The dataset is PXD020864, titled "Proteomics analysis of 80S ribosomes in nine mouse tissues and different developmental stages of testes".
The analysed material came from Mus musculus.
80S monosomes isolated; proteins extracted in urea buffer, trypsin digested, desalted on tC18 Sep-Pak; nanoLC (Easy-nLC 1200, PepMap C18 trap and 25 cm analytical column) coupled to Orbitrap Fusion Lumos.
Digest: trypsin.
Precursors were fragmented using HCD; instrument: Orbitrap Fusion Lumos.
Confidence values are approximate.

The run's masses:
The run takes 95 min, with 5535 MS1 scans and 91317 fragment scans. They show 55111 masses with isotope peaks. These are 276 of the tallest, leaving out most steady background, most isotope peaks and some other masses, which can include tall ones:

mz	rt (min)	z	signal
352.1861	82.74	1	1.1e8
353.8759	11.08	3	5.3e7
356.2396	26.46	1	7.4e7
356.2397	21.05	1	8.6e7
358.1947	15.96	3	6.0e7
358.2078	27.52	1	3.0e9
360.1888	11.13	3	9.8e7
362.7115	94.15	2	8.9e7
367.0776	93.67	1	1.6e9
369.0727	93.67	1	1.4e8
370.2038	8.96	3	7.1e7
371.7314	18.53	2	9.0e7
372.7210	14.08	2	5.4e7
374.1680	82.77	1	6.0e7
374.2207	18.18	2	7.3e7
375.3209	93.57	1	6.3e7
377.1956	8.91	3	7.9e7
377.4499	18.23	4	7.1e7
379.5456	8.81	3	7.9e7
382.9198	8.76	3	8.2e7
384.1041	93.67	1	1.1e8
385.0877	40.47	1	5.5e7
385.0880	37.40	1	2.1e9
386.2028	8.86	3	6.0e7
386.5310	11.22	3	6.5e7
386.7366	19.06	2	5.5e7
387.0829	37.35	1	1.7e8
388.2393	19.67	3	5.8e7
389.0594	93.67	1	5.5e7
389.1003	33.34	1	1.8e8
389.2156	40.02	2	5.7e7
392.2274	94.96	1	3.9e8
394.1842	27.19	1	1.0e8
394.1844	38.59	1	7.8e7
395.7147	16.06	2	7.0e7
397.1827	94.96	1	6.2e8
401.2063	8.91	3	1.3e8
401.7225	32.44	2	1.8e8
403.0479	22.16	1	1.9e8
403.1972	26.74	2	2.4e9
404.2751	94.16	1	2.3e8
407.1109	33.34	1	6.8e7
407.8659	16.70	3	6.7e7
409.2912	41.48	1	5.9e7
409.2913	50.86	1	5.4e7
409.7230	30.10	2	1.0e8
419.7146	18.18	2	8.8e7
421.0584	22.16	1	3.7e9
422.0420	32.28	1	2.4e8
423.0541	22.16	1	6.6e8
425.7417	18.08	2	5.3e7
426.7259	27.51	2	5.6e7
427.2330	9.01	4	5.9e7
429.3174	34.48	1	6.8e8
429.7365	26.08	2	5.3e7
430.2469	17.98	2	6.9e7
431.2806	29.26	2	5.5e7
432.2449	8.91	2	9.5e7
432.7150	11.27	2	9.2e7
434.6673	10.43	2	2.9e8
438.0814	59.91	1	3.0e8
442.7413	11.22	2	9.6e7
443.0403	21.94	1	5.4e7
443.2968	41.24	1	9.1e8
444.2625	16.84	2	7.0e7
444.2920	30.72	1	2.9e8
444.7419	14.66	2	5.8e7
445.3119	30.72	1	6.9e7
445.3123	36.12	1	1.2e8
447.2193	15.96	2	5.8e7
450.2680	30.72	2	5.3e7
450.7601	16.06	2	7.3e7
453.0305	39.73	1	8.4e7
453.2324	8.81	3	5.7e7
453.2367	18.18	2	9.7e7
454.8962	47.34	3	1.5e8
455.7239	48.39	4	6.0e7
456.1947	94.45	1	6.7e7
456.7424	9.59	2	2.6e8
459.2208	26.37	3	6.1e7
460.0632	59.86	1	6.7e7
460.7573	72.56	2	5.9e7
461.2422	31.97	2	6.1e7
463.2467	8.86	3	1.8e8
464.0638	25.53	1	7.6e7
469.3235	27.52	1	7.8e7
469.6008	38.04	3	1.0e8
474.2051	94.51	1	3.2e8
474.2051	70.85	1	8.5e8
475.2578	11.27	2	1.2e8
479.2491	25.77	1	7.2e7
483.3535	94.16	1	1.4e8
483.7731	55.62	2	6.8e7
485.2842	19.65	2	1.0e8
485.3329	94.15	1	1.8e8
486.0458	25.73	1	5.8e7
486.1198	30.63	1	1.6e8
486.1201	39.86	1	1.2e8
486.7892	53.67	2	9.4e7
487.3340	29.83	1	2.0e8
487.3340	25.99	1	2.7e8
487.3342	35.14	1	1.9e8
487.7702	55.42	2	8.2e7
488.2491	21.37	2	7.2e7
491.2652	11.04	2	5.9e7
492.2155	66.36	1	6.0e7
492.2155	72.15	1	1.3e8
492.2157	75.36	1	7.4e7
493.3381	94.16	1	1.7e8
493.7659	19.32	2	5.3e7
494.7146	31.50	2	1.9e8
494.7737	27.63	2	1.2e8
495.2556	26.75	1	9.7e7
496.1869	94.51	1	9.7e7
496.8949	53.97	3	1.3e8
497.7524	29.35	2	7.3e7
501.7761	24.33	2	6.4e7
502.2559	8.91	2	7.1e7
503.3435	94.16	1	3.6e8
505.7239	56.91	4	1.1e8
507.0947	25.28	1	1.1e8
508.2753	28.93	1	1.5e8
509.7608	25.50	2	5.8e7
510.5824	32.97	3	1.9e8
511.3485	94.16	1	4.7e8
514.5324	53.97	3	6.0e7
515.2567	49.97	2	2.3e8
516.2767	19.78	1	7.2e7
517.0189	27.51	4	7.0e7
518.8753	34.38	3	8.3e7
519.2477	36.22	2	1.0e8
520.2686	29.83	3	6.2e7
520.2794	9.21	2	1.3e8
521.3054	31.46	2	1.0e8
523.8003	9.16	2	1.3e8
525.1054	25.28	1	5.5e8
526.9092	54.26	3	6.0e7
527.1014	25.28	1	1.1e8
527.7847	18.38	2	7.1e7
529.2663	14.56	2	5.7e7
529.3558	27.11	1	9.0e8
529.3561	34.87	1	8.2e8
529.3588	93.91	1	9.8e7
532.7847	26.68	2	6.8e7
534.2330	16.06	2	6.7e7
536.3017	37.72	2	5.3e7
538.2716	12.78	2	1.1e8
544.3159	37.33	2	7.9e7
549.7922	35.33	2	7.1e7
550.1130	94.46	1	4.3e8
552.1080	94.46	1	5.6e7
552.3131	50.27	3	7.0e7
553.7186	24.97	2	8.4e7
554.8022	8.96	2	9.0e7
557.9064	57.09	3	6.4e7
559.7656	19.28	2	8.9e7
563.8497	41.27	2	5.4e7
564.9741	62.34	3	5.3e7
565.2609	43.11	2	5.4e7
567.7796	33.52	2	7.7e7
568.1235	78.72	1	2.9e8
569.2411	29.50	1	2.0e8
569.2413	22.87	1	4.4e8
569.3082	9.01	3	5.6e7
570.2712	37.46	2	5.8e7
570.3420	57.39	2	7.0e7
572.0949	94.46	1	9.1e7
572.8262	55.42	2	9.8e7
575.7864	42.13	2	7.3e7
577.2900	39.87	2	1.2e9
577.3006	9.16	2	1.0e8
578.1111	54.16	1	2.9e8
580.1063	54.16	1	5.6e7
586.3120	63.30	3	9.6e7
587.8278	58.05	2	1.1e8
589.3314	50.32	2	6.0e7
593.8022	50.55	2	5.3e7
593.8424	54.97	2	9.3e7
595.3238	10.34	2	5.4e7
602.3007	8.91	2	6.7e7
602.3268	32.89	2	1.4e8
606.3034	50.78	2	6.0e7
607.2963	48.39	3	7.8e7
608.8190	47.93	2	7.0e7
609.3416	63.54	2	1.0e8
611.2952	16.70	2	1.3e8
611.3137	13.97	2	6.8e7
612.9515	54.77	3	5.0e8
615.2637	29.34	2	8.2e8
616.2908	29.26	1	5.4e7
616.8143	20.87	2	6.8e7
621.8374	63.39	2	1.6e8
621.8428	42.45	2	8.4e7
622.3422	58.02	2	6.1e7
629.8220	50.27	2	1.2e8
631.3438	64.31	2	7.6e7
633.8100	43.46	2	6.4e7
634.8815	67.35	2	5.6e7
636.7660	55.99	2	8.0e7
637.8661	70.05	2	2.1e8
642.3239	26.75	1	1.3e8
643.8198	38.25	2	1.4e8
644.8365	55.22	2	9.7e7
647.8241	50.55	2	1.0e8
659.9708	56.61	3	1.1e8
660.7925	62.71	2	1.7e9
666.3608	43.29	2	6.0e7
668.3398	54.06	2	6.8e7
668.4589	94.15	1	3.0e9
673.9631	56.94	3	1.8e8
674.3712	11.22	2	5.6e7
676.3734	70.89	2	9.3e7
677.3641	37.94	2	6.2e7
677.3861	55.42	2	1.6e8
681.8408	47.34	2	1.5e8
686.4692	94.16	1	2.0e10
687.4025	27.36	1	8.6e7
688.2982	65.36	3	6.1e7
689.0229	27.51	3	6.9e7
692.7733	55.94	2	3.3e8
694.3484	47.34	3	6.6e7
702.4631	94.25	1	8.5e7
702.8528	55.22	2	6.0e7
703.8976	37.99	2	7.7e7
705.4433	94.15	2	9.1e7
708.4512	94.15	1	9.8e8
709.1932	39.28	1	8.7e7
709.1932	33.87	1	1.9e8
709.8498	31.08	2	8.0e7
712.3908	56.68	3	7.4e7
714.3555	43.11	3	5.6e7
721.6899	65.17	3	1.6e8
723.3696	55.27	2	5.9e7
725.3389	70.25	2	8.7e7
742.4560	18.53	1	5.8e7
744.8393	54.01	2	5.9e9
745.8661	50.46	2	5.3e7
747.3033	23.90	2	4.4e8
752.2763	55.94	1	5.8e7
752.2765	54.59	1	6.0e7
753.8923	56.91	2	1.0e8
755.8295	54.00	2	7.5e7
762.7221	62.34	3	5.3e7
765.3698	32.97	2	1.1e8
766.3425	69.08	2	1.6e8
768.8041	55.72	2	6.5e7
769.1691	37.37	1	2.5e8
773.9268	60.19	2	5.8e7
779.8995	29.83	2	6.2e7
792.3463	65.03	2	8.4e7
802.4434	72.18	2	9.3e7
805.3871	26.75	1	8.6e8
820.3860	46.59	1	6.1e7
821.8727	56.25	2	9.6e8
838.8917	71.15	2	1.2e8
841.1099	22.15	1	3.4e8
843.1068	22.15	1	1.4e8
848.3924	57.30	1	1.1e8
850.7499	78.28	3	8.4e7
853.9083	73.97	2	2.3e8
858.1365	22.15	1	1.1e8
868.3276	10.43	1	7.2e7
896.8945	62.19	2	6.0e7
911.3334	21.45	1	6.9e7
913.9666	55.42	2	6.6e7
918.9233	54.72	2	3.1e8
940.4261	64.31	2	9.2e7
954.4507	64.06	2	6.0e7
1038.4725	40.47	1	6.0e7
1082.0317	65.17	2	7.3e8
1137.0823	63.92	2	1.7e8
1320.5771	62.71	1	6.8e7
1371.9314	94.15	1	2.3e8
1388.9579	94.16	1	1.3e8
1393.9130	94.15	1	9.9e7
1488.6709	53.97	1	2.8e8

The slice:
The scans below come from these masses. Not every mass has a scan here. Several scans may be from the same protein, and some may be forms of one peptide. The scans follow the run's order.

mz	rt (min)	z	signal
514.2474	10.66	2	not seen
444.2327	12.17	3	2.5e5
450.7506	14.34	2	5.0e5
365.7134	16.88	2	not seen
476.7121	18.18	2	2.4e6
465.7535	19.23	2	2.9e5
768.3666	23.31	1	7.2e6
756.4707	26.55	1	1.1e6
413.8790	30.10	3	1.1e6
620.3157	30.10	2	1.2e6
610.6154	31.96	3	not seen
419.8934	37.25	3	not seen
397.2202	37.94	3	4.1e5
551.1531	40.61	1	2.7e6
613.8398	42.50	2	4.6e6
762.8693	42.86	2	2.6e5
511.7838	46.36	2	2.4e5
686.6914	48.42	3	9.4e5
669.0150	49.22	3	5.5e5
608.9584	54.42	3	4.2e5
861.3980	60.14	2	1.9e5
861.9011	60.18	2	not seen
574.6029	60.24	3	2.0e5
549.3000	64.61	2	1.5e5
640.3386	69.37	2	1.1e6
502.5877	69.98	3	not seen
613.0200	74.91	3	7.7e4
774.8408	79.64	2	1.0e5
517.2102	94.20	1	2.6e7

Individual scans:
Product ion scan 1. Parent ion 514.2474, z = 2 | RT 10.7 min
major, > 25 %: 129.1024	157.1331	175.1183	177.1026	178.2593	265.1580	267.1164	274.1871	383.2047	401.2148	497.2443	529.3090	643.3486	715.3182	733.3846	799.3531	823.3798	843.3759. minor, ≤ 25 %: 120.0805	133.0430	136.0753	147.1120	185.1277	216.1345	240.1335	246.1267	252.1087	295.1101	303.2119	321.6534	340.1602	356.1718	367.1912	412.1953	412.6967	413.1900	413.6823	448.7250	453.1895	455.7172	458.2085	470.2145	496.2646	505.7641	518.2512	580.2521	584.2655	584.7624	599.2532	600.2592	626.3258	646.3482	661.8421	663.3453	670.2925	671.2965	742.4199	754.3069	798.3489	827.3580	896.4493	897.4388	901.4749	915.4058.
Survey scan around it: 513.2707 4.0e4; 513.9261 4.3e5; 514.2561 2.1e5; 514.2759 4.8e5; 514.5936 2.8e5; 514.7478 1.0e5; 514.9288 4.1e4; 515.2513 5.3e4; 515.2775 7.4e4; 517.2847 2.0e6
Call: MYSKEDVR 0.99
Source protein: Sulfite oxidase, mitochondrial (Suox, Q8R086)
Fragment annotation:
- 274.1871: y2
- 733.3846: y6
- 267.1164: a2
- 175.1183: y1
- 896.4493: y7
- 295.1101: b2
- 754.3069: b6
- 646.3482: y5
- 518.2512: y4
- 448.7250: y7++
- 136.0753: imm. Y
- 367.1912: y6++
Probably mixed in: AFHNEAQVNPERK (3+, m/z 513.93): y1 147.1120, y2 303.2119, b3 356.1718, b4 470.2145, y4 529.3090, b5 599.2532, y5 643.3486, b6 670.2925, y6 742.4199, b7 798.3489

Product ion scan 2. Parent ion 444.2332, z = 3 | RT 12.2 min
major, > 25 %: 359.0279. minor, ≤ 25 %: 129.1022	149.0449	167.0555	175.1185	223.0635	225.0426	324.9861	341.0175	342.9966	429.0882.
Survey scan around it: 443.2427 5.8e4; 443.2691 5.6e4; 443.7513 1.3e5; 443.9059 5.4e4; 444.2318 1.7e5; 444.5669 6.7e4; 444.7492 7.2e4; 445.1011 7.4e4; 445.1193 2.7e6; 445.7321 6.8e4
Call: TPVLLHDHNER 0.60 / none of these 0.40
Source protein: Aminoacylase-1 (Acy1, Q99JW2), if the peptide is right
Fragment annotation:
- 175.1185: y1

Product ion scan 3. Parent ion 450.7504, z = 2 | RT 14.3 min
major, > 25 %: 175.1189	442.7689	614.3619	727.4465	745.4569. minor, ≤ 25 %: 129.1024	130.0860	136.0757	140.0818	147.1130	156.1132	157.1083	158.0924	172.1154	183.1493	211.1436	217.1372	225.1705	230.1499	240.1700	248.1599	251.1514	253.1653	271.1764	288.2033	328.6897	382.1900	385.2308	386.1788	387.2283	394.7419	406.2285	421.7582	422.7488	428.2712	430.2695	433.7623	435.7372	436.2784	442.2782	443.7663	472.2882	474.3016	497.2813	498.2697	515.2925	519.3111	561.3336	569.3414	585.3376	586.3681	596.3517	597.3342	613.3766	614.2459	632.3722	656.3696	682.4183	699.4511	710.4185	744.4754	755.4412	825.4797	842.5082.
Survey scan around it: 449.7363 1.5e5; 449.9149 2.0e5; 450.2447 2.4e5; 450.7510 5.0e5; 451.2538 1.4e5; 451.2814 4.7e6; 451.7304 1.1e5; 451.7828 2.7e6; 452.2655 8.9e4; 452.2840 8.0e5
Call: MIHLASTK 0.90
Source protein: 7-alpha-hydroxycholest-4-en-3-one 12-alpha-hydroxylase (Cyp8b1, O88962)
Fragment annotation:
- 217.1372: a2
- 328.6897: y6++
- 129.1024: y1-H2O
- 656.3696: y6
- 519.3111: y5
- 147.1130: y1
- 382.1900: b3
- 130.0860: y1-NH3
- 248.1599: y2
- 251.1514: y5-H2O++
- 406.2285: y4
- 385.2308: y7++
- 230.1499: y2-H2O
Probably mixed in: RLASSVLR (2+, m/z 451.28): y1 175.1189, y2 288.2033, y4 474.3016, b5 515.2925, y5 561.3336, b6 614.3619, y6 632.3722, b7 727.4465, y7 745.4569

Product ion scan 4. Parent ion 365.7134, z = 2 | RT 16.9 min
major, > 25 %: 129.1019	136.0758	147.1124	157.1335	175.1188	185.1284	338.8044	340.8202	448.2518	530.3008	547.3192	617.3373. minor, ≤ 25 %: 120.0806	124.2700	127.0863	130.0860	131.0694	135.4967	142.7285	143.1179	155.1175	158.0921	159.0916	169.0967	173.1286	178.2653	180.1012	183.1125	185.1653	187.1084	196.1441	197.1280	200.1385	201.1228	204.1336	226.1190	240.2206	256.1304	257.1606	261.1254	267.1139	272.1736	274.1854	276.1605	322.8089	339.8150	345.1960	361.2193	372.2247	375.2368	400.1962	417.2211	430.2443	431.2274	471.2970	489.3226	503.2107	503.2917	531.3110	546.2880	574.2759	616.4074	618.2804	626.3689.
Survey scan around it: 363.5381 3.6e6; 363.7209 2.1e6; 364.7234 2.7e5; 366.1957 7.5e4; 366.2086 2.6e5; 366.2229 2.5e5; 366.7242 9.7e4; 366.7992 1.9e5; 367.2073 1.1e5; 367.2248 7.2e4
Call: LNGAK(carb)GK 0.40 / LSLGAGGR 0.20 / none of these 0.40
Source protein: Filamin-B (Flnb, Q80X90), if the peptide is right
Fragment annotation (first sequence):
- 617.3373: y6
- 129.1019: y1-H2O
- 147.1124: y1
- 130.0860: y1-NH3
- 375.2368: y3
- 204.1336: y2
- 503.2917: y5
- 200.1385: a2
- 257.1606: a3
- 187.1084: y2-NH3

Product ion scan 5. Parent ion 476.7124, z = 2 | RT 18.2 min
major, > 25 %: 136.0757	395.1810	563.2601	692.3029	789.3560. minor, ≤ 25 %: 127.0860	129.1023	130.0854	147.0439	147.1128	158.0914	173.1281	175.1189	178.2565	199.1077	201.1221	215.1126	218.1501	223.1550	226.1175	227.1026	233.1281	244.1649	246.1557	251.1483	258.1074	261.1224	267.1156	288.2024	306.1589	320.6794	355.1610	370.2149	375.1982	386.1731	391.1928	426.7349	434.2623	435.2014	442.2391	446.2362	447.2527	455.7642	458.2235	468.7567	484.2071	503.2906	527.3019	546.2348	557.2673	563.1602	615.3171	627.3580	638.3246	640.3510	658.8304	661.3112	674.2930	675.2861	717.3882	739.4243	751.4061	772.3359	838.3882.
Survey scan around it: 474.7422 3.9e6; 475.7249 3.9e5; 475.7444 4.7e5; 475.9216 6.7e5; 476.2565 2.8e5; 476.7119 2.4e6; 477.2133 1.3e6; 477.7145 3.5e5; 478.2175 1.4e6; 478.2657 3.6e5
Call: YPEQEMR 0.99
Source protein: Iodotyrosine deiodinase 1 (Iyd, Q9DCX8)
Fragment annotation:
- 395.1810: y6++
- 692.3029: y5
- 789.3560: y6
- 136.0757: imm. Y
- 563.2601: y4
- 306.1589: y2
- 175.1189: y1
- 227.1026: internal PE
- 199.1077: internal PE-CO
- 233.1281: a2
- 435.2014: y3
- 674.2930: y5-H2O
- 386.1731: y6-H2O++
- 261.1224: b2
- 546.2348: y4-NH3
- 158.0914: y1-NH3
- 355.1610: internal PEQ
- 772.3359: y6-NH3
- 258.1074: internal EQ

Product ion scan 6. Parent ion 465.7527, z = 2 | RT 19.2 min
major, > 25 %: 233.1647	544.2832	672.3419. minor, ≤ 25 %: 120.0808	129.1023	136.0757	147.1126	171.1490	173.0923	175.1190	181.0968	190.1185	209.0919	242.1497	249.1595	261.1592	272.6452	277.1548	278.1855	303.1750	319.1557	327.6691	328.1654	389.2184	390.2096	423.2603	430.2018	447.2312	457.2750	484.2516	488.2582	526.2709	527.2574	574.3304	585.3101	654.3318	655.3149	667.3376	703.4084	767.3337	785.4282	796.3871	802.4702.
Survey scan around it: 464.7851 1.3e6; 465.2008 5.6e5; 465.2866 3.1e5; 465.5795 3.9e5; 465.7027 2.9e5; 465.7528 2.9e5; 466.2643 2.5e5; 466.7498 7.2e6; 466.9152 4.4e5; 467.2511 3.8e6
Call: (carb)-EALEAAKR 0.25 / none of these 0.75
Source protein: Succinate--CoA ligase [GDP-forming] subunit beta, mitochondrial (Suclg2, Q9Z2I8), if the peptide is right
Fragment annotation:
- 175.1190: y1
- 574.3304: y5

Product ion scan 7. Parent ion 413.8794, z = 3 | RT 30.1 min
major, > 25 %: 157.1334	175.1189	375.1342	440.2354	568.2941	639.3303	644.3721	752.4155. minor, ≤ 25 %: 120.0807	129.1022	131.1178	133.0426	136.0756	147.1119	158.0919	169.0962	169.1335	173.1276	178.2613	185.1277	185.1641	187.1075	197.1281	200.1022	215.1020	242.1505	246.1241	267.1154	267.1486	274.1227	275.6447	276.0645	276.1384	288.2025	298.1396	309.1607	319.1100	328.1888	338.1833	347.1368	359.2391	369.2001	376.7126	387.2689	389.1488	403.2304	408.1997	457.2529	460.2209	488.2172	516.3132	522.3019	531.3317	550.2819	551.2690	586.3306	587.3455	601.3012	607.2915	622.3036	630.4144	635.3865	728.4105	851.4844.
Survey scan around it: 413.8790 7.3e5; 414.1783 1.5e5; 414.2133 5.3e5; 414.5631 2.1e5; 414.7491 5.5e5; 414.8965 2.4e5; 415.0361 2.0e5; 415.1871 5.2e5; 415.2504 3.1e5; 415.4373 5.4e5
Call: LC(cam)DVLAQAGHR 0.99
Source protein: Sulfite oxidase, mitochondrial (Suox, Q8R086)
Fragment annotation:
- 440.2354: y4
- 639.3303: y6
- 175.1189: y1
- 568.2941: y5
- 752.4155: y7
- 375.1342: internal C(cam)DV
- 369.2001: y3
- 488.2172: b4
- 551.2690: y5-NH3
- 389.1488: b3
- 622.3036: y6-NH3
- 276.1384: y5-NH3++
- 274.1227: b2
- 328.1888: internal DVL
- 460.2209: a4
- 246.1241: a2
- 601.3012: b5
- 851.4844: y8
- 133.0426: imm. C(cam)
- 376.7126: y7++
- 158.0919: y1-NH3
Probably mixed in: GGGHVAQIYAIR (3+, m/z 414.56): y2 288.2025, y3 359.2391, b5 408.1997, y4 522.3019, b7 607.2915, y5 635.3865

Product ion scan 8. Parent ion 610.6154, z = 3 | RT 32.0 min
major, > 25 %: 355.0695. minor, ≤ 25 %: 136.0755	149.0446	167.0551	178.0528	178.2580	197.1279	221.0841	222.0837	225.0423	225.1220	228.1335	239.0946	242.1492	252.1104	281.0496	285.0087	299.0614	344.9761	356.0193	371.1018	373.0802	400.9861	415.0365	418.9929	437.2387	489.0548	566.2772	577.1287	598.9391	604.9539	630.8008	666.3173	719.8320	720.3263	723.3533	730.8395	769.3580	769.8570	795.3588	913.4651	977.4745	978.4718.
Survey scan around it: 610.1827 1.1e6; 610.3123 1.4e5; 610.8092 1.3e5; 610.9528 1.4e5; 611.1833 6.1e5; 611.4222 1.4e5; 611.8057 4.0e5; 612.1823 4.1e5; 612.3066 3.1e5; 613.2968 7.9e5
Call: YQVC(cam)HYYRPGLGC(cam)R via the M+1 peak 0.60 / none of these 0.40
Source protein: 3'-5' exoribonuclease HELZ2 (Helz2, E9QAM5), if the peptide is right
Fragment annotation:
- 769.8570: y12++ isotope
- 769.3580: y12++
- 136.0755: imm. Y
- 719.8320: y11++

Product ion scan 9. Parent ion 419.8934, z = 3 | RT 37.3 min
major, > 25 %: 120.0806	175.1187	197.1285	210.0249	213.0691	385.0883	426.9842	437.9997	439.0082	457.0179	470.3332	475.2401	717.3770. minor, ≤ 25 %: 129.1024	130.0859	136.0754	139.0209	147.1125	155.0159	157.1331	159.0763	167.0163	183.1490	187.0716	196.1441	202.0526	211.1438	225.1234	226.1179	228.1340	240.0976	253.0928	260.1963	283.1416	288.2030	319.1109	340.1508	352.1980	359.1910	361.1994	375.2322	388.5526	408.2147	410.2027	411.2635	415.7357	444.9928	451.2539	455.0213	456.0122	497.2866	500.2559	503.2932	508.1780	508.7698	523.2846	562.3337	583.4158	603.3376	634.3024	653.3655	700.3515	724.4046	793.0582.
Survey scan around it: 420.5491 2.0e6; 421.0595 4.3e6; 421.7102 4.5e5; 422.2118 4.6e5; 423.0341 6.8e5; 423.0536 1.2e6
Call: QLDALNKNWR 0.99
Source protein: Aldo-keto reductase family 1 member A1 (Akr1a1, Q9JII6)
Fragment annotation:
- 717.3770: y5
- 475.2401: y3
- 175.1187: y1
- 603.3376: y4
- 410.2027: b4-H2O
- 508.7698: y8++
- 361.1994: y2
- 451.2539: y7++
- 700.3515: y5-NH3
- 359.1910: y5++
- 225.1234: b2-NH3
- 415.7357: y6++
- 500.2559: y8-NH3++
- 523.2846: b5-H2O
- 340.1508: b3-NH3

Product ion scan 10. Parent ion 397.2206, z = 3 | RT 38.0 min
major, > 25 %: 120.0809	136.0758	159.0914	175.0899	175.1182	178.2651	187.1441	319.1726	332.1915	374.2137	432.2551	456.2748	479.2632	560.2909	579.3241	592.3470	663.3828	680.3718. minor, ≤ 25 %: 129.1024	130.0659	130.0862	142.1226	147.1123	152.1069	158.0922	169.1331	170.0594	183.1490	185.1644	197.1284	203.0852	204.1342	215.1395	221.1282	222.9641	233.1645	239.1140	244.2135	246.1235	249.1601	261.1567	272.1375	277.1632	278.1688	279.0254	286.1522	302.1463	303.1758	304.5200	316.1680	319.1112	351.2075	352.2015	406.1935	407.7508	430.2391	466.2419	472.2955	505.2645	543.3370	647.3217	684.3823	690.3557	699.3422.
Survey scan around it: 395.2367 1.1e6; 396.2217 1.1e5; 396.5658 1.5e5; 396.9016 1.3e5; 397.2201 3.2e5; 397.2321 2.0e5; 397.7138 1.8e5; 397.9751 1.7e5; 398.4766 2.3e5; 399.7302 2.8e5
Call: KVMLASWAQR 0.99
Source protein: Ribosyldihydronicotinamide dehydrogenase [quinone] (Nqo2, Q9JI75)
Fragment annotation:
- 374.2137: y3
- 159.0914: imm. W
- 175.1182: y1
- 560.2909: y4
- 647.3217: y5
- 303.1758: y2
- 272.1375: y4-NH3++
- 472.2955: b4
- 286.1522: y2-NH3
- 158.0922: y1-NH3
- 543.3370: b5
Probably mixed in: MALFAGGK (2+, m/z 397.71): y1 147.1123, b2 203.0852, y2 204.1342, y3 261.1567, b3 316.1680, y4 332.1915, y6 592.3470, y7 663.3828

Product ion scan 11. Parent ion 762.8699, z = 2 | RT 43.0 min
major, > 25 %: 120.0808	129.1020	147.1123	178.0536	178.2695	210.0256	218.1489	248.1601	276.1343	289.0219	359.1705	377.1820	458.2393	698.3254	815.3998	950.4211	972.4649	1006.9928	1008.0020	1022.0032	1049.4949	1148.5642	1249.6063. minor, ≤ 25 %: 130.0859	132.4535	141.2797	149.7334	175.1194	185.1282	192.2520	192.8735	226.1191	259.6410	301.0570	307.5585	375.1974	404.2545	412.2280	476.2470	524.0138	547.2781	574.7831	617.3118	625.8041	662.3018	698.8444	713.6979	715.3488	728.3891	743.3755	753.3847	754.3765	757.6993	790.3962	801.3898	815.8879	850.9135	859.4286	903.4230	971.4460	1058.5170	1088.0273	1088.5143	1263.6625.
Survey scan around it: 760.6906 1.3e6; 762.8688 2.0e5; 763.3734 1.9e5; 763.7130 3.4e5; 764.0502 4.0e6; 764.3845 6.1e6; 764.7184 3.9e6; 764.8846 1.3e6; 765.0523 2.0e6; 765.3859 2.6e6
Call: GAFTVVC(cam)KDAEEAK 0.99
Source protein: Aspartate aminotransferase, mitochondrial (Got2, P05202)
Fragment annotation:
- 1049.4949: b10
- 950.4211: y8
- 129.1020: y1-H2O
- 147.1123: y1
- 359.1705: b4-H2O
- 218.1489: y2
- 1148.5642: y10
- 377.1820: b4
- 120.0808: imm. F
- 276.1343: b3
- 458.2393: b5-H2O
- 1249.6063: y11
- 790.3962: y7
- 698.8444: y12++
- 662.3018: y6
- 130.0859: y1-NH3
- 476.2470: b5
- 547.2781: y5
- 574.7831: y10++

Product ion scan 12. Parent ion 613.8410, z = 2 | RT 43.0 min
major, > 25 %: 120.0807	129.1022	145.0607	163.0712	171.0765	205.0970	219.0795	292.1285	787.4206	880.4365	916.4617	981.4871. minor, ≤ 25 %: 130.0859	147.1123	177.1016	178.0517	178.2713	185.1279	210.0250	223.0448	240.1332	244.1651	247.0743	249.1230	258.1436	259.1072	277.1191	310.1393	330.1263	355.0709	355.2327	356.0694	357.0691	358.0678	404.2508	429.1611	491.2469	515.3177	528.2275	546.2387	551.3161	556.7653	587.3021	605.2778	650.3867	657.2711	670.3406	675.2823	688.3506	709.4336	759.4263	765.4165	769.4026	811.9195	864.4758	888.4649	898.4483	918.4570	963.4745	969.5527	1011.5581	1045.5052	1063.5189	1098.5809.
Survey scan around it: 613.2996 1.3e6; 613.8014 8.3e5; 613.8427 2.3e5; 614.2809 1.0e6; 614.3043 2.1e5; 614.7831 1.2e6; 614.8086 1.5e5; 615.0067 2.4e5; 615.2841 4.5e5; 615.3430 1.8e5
Call: KSFTFTPSALK 0.90
Source protein: 7-alpha-hydroxycholest-4-en-3-one 12-alpha-hydroxylase (Cyp8b1, O88962)
Fragment annotation:
- 120.0807: imm. F
- 129.1022: y1-H2O
- 147.1123: y1
- 1098.5809: y10
- 515.3177: y5
- 864.4758: y8
- 1011.5581: y9
- 130.0859: y1-NH3
Probably mixed in: DMTDDVFKEK (2+, m/z 614.28): b2 247.0743, y3 404.2508, y4 551.3161, y5 650.3867, y6 765.4165, y7 880.4365, y8 981.4871

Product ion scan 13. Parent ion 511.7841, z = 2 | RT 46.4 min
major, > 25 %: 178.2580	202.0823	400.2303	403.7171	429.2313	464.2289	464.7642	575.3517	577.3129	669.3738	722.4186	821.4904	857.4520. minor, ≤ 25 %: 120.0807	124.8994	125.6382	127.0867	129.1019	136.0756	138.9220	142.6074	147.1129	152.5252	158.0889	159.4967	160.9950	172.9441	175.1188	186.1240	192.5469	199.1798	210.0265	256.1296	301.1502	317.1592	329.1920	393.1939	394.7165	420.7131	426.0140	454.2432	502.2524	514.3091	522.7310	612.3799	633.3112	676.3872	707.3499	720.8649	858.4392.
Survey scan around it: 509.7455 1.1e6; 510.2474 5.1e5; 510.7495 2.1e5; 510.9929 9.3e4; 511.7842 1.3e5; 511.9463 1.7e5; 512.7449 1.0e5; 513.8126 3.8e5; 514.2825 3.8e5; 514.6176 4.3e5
Call: SNVFTVVTR 0.95
Source protein: Filamin-B (Flnb, Q80X90)
Fragment annotation:
- 722.4186: y6
- 202.0823: b2
- 575.3517: y5
- 821.4904: y7
- 175.1188: y1
- 301.1502: b3
- 120.0807: imm. F

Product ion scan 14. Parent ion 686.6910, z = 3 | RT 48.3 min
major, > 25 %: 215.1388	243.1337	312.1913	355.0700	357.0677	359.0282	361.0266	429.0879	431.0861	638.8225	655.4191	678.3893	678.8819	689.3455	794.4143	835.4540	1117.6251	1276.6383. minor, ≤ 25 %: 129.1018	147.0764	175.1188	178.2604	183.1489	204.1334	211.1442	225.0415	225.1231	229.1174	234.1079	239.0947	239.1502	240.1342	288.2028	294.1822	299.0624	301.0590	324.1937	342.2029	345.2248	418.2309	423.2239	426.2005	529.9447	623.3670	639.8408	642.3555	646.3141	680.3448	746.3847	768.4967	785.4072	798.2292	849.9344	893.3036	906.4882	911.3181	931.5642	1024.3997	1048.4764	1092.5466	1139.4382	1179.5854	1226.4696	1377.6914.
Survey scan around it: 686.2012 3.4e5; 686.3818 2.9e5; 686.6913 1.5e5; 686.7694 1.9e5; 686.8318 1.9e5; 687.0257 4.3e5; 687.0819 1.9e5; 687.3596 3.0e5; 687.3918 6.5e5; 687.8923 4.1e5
Call: ELVEPLTPSGEAPNQAHLR 0.99
Source protein: Epidermal growth factor receptor (Egfr, Q01279)
Fragment annotation:
- 638.8225: y12++
- 1276.6383: y12
- 243.1337: b2
- 835.4540: y7
- 215.1388: a2
- 794.4143: y15++
- 312.1913: internal PLT
- 689.3455: y13++
- 906.4882: y8
- 324.1937: b3-H2O
- 342.2029: b3
- 175.1188: y1
- 1092.5466: y10
- 849.9344: y16-H2O++
- 1179.5854: y11
- 785.4072: y15-H2O++
- 418.2309: y7++
- 680.3448: y13-H2O++
- 294.1822: internal PLT-H2O
- 225.1231: b2-H2O
- 1377.6914: y13
- 288.2028: y2

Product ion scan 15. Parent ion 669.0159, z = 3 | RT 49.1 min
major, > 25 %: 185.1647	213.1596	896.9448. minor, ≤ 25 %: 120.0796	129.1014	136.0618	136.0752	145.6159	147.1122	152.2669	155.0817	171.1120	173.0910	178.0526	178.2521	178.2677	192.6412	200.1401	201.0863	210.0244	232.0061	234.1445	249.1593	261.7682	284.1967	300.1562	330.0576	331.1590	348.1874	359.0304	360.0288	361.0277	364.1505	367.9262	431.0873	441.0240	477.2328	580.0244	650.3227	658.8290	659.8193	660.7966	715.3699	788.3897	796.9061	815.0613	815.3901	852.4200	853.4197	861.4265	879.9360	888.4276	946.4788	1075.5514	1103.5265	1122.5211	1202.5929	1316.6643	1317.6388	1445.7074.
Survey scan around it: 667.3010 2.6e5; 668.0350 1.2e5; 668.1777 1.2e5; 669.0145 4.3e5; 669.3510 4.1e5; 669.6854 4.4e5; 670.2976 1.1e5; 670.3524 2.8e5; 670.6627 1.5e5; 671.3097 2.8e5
Call: IVAEYLNGAVREENVNSK 0.99
Source protein: Large ribosomal subunit protein mL43 (Mrpl43, Q5RL20)
Fragment annotation:
- 896.9448: y16++
- 185.1647: a2
- 213.1596: b2
- 796.9061: y14++
- 861.4265: y15++
- 946.4788: y17++
- 715.3699: y13++
- 348.1874: y3
- 658.8290: y12++
- 364.1505: internal AEY
- 888.4276: y16-NH3++
- 1316.6643: y12
- 201.0863: internal AE
- 136.0752: imm. Y
- 234.1445: y2
- 852.4200: y15-H2O++
- 129.1014: y1-H2O
- 650.3227: y12-NH3++
- 788.3897: y14-NH3++
- 331.1590: y3-NH3
- 477.2328: internal AEYL
- 173.0910: internal AE-CO
- 147.1122: y1
- 284.1967: b3
- 300.1562: internal VAE
- 171.1120: internal VA

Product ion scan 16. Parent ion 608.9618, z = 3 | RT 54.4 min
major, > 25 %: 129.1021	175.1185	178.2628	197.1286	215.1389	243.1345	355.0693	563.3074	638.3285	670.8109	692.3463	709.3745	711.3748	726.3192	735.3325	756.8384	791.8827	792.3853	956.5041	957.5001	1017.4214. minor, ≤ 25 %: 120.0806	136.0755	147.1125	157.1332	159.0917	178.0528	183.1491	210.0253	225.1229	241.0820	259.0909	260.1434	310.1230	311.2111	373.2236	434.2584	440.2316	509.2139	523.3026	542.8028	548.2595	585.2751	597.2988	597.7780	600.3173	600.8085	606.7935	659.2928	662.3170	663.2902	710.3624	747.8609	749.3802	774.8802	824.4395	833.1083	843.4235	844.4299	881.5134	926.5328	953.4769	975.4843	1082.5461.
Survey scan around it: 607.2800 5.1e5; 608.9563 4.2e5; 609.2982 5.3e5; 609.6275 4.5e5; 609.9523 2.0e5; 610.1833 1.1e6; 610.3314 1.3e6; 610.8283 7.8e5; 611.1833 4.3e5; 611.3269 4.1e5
Call: EIIEEEEEINYMKR 0.99
Source protein: Iodotyrosine deiodinase 1 (Iyd, Q9DCX8)
Fragment annotation:
- 215.1389: a2
- 792.3853: y12++ isotope
- 735.3325: y11++
- 243.1345: b2
- 726.3192: y11-H2O++
- 791.8827: y12++
- 711.3748: y5
- 175.1185: y1
- 670.8109: y10++
- 1082.5461: y8
- 136.0755: imm. Y
- 824.4395: y6
- 953.4769: y7
- 225.1229: b2-H2O
- 597.7780: y9-NH3++
- 434.2584: y3

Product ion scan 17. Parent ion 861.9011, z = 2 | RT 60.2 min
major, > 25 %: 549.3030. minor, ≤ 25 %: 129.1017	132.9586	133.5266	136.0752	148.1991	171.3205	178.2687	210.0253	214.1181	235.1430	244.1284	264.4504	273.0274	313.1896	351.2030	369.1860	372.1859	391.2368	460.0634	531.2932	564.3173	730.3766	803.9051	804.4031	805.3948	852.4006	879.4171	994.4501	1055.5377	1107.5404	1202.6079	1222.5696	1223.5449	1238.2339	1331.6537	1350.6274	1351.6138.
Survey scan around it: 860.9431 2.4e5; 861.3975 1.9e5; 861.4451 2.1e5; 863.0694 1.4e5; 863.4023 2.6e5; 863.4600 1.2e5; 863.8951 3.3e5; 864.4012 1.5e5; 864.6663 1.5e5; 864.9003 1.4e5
Call: DKQQDLDEADELFR via the M+1 peak 0.99
Source protein: 7-alpha-hydroxycholest-4-en-3-one 12-alpha-hydroxylase (Cyp8b1, O88962)
Fragment annotation:
- 852.4006: p-H2O++
- 1107.5404: y9
- 1350.6274: y11
- 879.4171: y7
- 1222.5696: y10
- 244.1284: b2
- 994.4501: y8
- 564.3173: y4
- 372.1859: b3

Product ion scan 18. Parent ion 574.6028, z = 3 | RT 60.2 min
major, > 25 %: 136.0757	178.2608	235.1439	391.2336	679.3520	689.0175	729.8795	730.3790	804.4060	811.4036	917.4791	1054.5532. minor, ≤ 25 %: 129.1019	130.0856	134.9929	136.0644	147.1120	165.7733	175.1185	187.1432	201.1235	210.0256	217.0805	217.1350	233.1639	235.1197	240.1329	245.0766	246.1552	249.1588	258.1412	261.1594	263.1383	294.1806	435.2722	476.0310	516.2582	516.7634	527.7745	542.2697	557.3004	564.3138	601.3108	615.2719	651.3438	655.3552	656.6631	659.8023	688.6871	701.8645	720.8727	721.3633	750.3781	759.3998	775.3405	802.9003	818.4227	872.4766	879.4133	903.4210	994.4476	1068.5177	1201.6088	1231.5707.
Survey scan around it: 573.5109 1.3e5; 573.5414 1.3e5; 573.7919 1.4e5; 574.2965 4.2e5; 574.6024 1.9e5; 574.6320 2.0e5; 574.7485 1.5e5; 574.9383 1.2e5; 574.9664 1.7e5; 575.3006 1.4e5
Call: DKQQDLDEADELFR 0.90
Source protein: 7-alpha-hydroxycholest-4-en-3-one 12-alpha-hydroxylase (Cyp8b1, O88962)
Fragment annotation:
- 175.1185: y1
- 564.3138: y4
- 879.4133: y7
- 435.2722: y3
- 994.4476: y8
- 750.3781: y6
- 615.2719: b5
Probably mixed in: VYGTVFHINQGNPFK (3+, m/z 574.30): y1 147.1120, b2 263.1383, y2 294.1806, y3 391.2336, b7 804.4060, y8 917.4791, y10 1201.6088

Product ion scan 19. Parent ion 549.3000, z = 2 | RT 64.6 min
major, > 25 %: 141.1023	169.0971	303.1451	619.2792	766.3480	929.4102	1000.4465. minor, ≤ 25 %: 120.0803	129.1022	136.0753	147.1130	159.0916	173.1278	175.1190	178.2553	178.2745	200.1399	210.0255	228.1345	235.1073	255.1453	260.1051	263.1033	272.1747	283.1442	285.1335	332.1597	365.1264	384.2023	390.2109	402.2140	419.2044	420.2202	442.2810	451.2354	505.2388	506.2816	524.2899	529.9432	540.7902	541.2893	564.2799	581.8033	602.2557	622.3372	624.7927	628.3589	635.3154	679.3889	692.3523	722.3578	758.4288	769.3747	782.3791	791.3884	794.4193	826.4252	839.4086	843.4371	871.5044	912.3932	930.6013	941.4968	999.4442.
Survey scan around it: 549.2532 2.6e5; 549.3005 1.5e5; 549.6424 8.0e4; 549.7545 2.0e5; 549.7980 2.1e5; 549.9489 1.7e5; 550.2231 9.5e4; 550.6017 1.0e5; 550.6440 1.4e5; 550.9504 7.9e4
Call: RFDFLFPR 0.90
Source protein: 7-alpha-hydroxycholest-4-en-3-one 12-alpha-hydroxylase (Cyp8b1, O88962)
Fragment annotation:
- 541.2893: p-NH3++ isotope
- 175.1190: y1
- 679.3889: y5
- 540.7902: p-NH3++
- 255.1453: y2-NH3
- 419.2044: b3
- 826.4252: b6
- 120.0803: imm. F
- 941.4968: y7
- 794.4193: y6
- 402.2140: y3-NH3
- 272.1747: y2

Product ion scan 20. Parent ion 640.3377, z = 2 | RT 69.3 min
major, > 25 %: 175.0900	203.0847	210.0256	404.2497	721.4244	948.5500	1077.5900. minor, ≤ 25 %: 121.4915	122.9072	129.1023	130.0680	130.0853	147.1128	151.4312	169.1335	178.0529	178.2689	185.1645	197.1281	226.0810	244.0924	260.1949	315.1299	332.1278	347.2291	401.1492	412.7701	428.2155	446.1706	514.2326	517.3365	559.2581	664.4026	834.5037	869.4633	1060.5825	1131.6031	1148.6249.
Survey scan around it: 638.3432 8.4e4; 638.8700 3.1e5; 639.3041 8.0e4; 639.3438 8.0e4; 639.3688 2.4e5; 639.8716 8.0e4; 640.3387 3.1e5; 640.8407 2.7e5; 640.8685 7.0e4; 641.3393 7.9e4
Call: MAENLGFLGSLK 0.99
Source protein: Succinate--CoA ligase [GDP-forming] subunit beta, mitochondrial (Suclg2, Q9Z2I8)
Fragment annotation:
- 721.4244: y7
- 175.0900: a2
- 203.0847: b2
- 948.5500: y9
- 1077.5900: y10
- 404.2497: y4
- 517.3365: y5
- 834.5037: y8
- 1148.6249: y11
- 664.4026: y6
- 332.1278: b3
- 147.1128: y1
- 446.1706: b4
- 559.2581: b5
- 315.1299: internal AEN
- 244.0924: internal EN
- 347.2291: y3
- 260.1949: y2
- 1131.6031: y11-NH3
- 129.1023: y1-H2O
- 428.2155: internal AENL
- 226.0810: internal EN-H2O
- 130.0853: y1-NH3

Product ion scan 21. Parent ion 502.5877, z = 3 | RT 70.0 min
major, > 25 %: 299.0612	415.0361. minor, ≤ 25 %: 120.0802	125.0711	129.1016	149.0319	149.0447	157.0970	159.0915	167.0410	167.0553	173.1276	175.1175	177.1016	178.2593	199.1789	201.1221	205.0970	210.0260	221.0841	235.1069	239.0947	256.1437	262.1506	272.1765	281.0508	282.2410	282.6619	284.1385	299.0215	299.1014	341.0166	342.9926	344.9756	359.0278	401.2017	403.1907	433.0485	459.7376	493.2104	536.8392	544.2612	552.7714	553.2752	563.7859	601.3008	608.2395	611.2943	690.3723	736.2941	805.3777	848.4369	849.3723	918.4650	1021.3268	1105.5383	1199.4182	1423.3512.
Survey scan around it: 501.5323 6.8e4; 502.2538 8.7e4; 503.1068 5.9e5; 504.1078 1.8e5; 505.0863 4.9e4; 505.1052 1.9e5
Call: GFVPWLGHSMAFR via the M+1 peak 0.90
Source protein: 7-alpha-hydroxycholest-4-en-3-one 12-alpha-hydroxylase (Cyp8b1, O88962)
Fragment annotation:
- 805.3777: y7
- 205.0970: b2
- 918.4650: y8
- 177.1016: a2
- 601.3008: y10++
- 401.2017: y10+++
- 544.2612: y9-NH3++
- 553.2752: y9++ isotope
- 552.7714: y9++
- 120.0802: imm. F
- 611.2943: y5
- 459.7376: y8++
- 159.0915: imm. W
- 403.1907: y7++
- 175.1175: y1

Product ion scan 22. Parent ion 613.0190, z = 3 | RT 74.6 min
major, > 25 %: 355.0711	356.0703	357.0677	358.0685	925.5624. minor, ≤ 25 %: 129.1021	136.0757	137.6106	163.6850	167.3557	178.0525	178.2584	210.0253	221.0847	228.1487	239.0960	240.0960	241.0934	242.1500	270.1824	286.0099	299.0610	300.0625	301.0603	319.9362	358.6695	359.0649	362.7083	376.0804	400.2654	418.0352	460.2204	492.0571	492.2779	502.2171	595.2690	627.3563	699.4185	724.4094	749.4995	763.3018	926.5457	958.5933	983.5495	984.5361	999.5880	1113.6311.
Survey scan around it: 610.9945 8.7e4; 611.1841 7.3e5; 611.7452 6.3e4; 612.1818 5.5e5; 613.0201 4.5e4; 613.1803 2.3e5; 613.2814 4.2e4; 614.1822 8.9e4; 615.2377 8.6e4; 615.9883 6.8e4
Call: (carb)-ILIRPLYSNPPLNGAR 0.30 / none of these 0.70
Source protein: Aspartate aminotransferase, mitochondrial (Got2, P05202), if the peptide is right
Fragment annotation:
- 362.7083: y7++
- 627.3563: y6
- 724.4094: y7
- 129.1021: a1
- 999.5880: b8
- 1113.6311: b9
- 749.4995: b6
- 270.1824: b2
- 136.0757: imm. Y

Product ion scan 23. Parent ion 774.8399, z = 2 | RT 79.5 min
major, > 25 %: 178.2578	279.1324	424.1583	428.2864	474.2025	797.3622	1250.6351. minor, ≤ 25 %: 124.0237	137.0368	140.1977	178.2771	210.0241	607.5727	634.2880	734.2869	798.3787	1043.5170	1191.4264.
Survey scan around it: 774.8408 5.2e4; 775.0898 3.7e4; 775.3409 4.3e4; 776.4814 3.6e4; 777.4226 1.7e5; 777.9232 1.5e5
Call: (carb)-DAGHPLYPFNDPY 0.35 / none of these 0.65
Source protein: Aldo-keto reductase family 1 member A1 (Akr1a1, Q9JII6), if the peptide is right
Fragment annotation:
- 279.1324: y2
- 797.3622: b7
- 424.1583: b4
- 634.2880: b6

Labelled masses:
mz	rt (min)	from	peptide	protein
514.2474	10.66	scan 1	MYSKEDVR	Suox
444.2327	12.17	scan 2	TPVLLHDHNER (uncertain)	Acy1, if the peptide is right
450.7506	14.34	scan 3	MIHLASTK	Cyp8b1
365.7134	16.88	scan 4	LNGAK(carb)GK (only a guess)	Flnb, if the peptide is right
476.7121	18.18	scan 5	YPEQEMR	Iyd
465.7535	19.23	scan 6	(carb)-EALEAAKR (only a guess)	Suclg2, if the peptide is right
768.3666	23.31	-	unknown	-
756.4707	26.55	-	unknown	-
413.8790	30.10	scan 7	LC(cam)DVLAQAGHR	Suox
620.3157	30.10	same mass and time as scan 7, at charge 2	LC(cam)DVLAQAGHR	Suox
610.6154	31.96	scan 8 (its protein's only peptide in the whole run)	YQVC(cam)HYYRPGLGC(cam)R via the M+1 peak (uncertain)	Helz2, if the peptide is right (rests on one peptide)
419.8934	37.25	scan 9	QLDALNKNWR	Akr1a1
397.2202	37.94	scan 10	KVMLASWAQR	Nqo2
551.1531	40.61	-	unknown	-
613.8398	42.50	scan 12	KSFTFTPSALK	Cyp8b1
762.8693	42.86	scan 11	GAFTVVC(cam)KDAEEAK	Got2
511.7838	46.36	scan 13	SNVFTVVTR	Flnb
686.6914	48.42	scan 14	ELVEPLTPSGEAPNQAHLR	Egfr
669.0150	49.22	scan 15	IVAEYLNGAVREENVNSK	Mrpl43
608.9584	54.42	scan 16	EIIEEEEEINYMKR	Iyd
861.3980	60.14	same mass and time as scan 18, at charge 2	DKQQDLDEADELFR	Cyp8b1
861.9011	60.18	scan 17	DKQQDLDEADELFR via the M+1 peak	Cyp8b1
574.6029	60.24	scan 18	DKQQDLDEADELFR	Cyp8b1
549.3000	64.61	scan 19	RFDFLFPR	Cyp8b1
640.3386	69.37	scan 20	MAENLGFLGSLK	Suclg2
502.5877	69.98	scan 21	GFVPWLGHSMAFR via the M+1 peak	Cyp8b1
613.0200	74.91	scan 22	(carb)-ILIRPLYSNPPLNGAR (only a guess)	Got2, if the peptide is right
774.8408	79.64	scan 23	(carb)-DAGHPLYPFNDPY (only a guess)	Akr1a1, if the peptide is right
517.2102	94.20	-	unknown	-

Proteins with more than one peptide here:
- Scans 1 and 7: 2 peptides of Sulfite oxidase, mitochondrial (Suox, Q8R086). These scans cover residues 85-92 and 299-309 of its 546 residues.
- Scans 3, 12, 17, 18, 19 and 21: 5 peptides of 7-alpha-hydroxycholest-4-en-3-one 12-alpha-hydroxylase (Cyp8b1, O88962). These scans cover residues 37-49, 121-128, 190-203, 207-214 and 324-334 of its 500 residues.
- Scans 5 and 16: 2 peptides of Iodotyrosine deiodinase 1 (Iyd, Q9DCX8). These scans cover residues 77-83 and 147-160 of its 285 residues.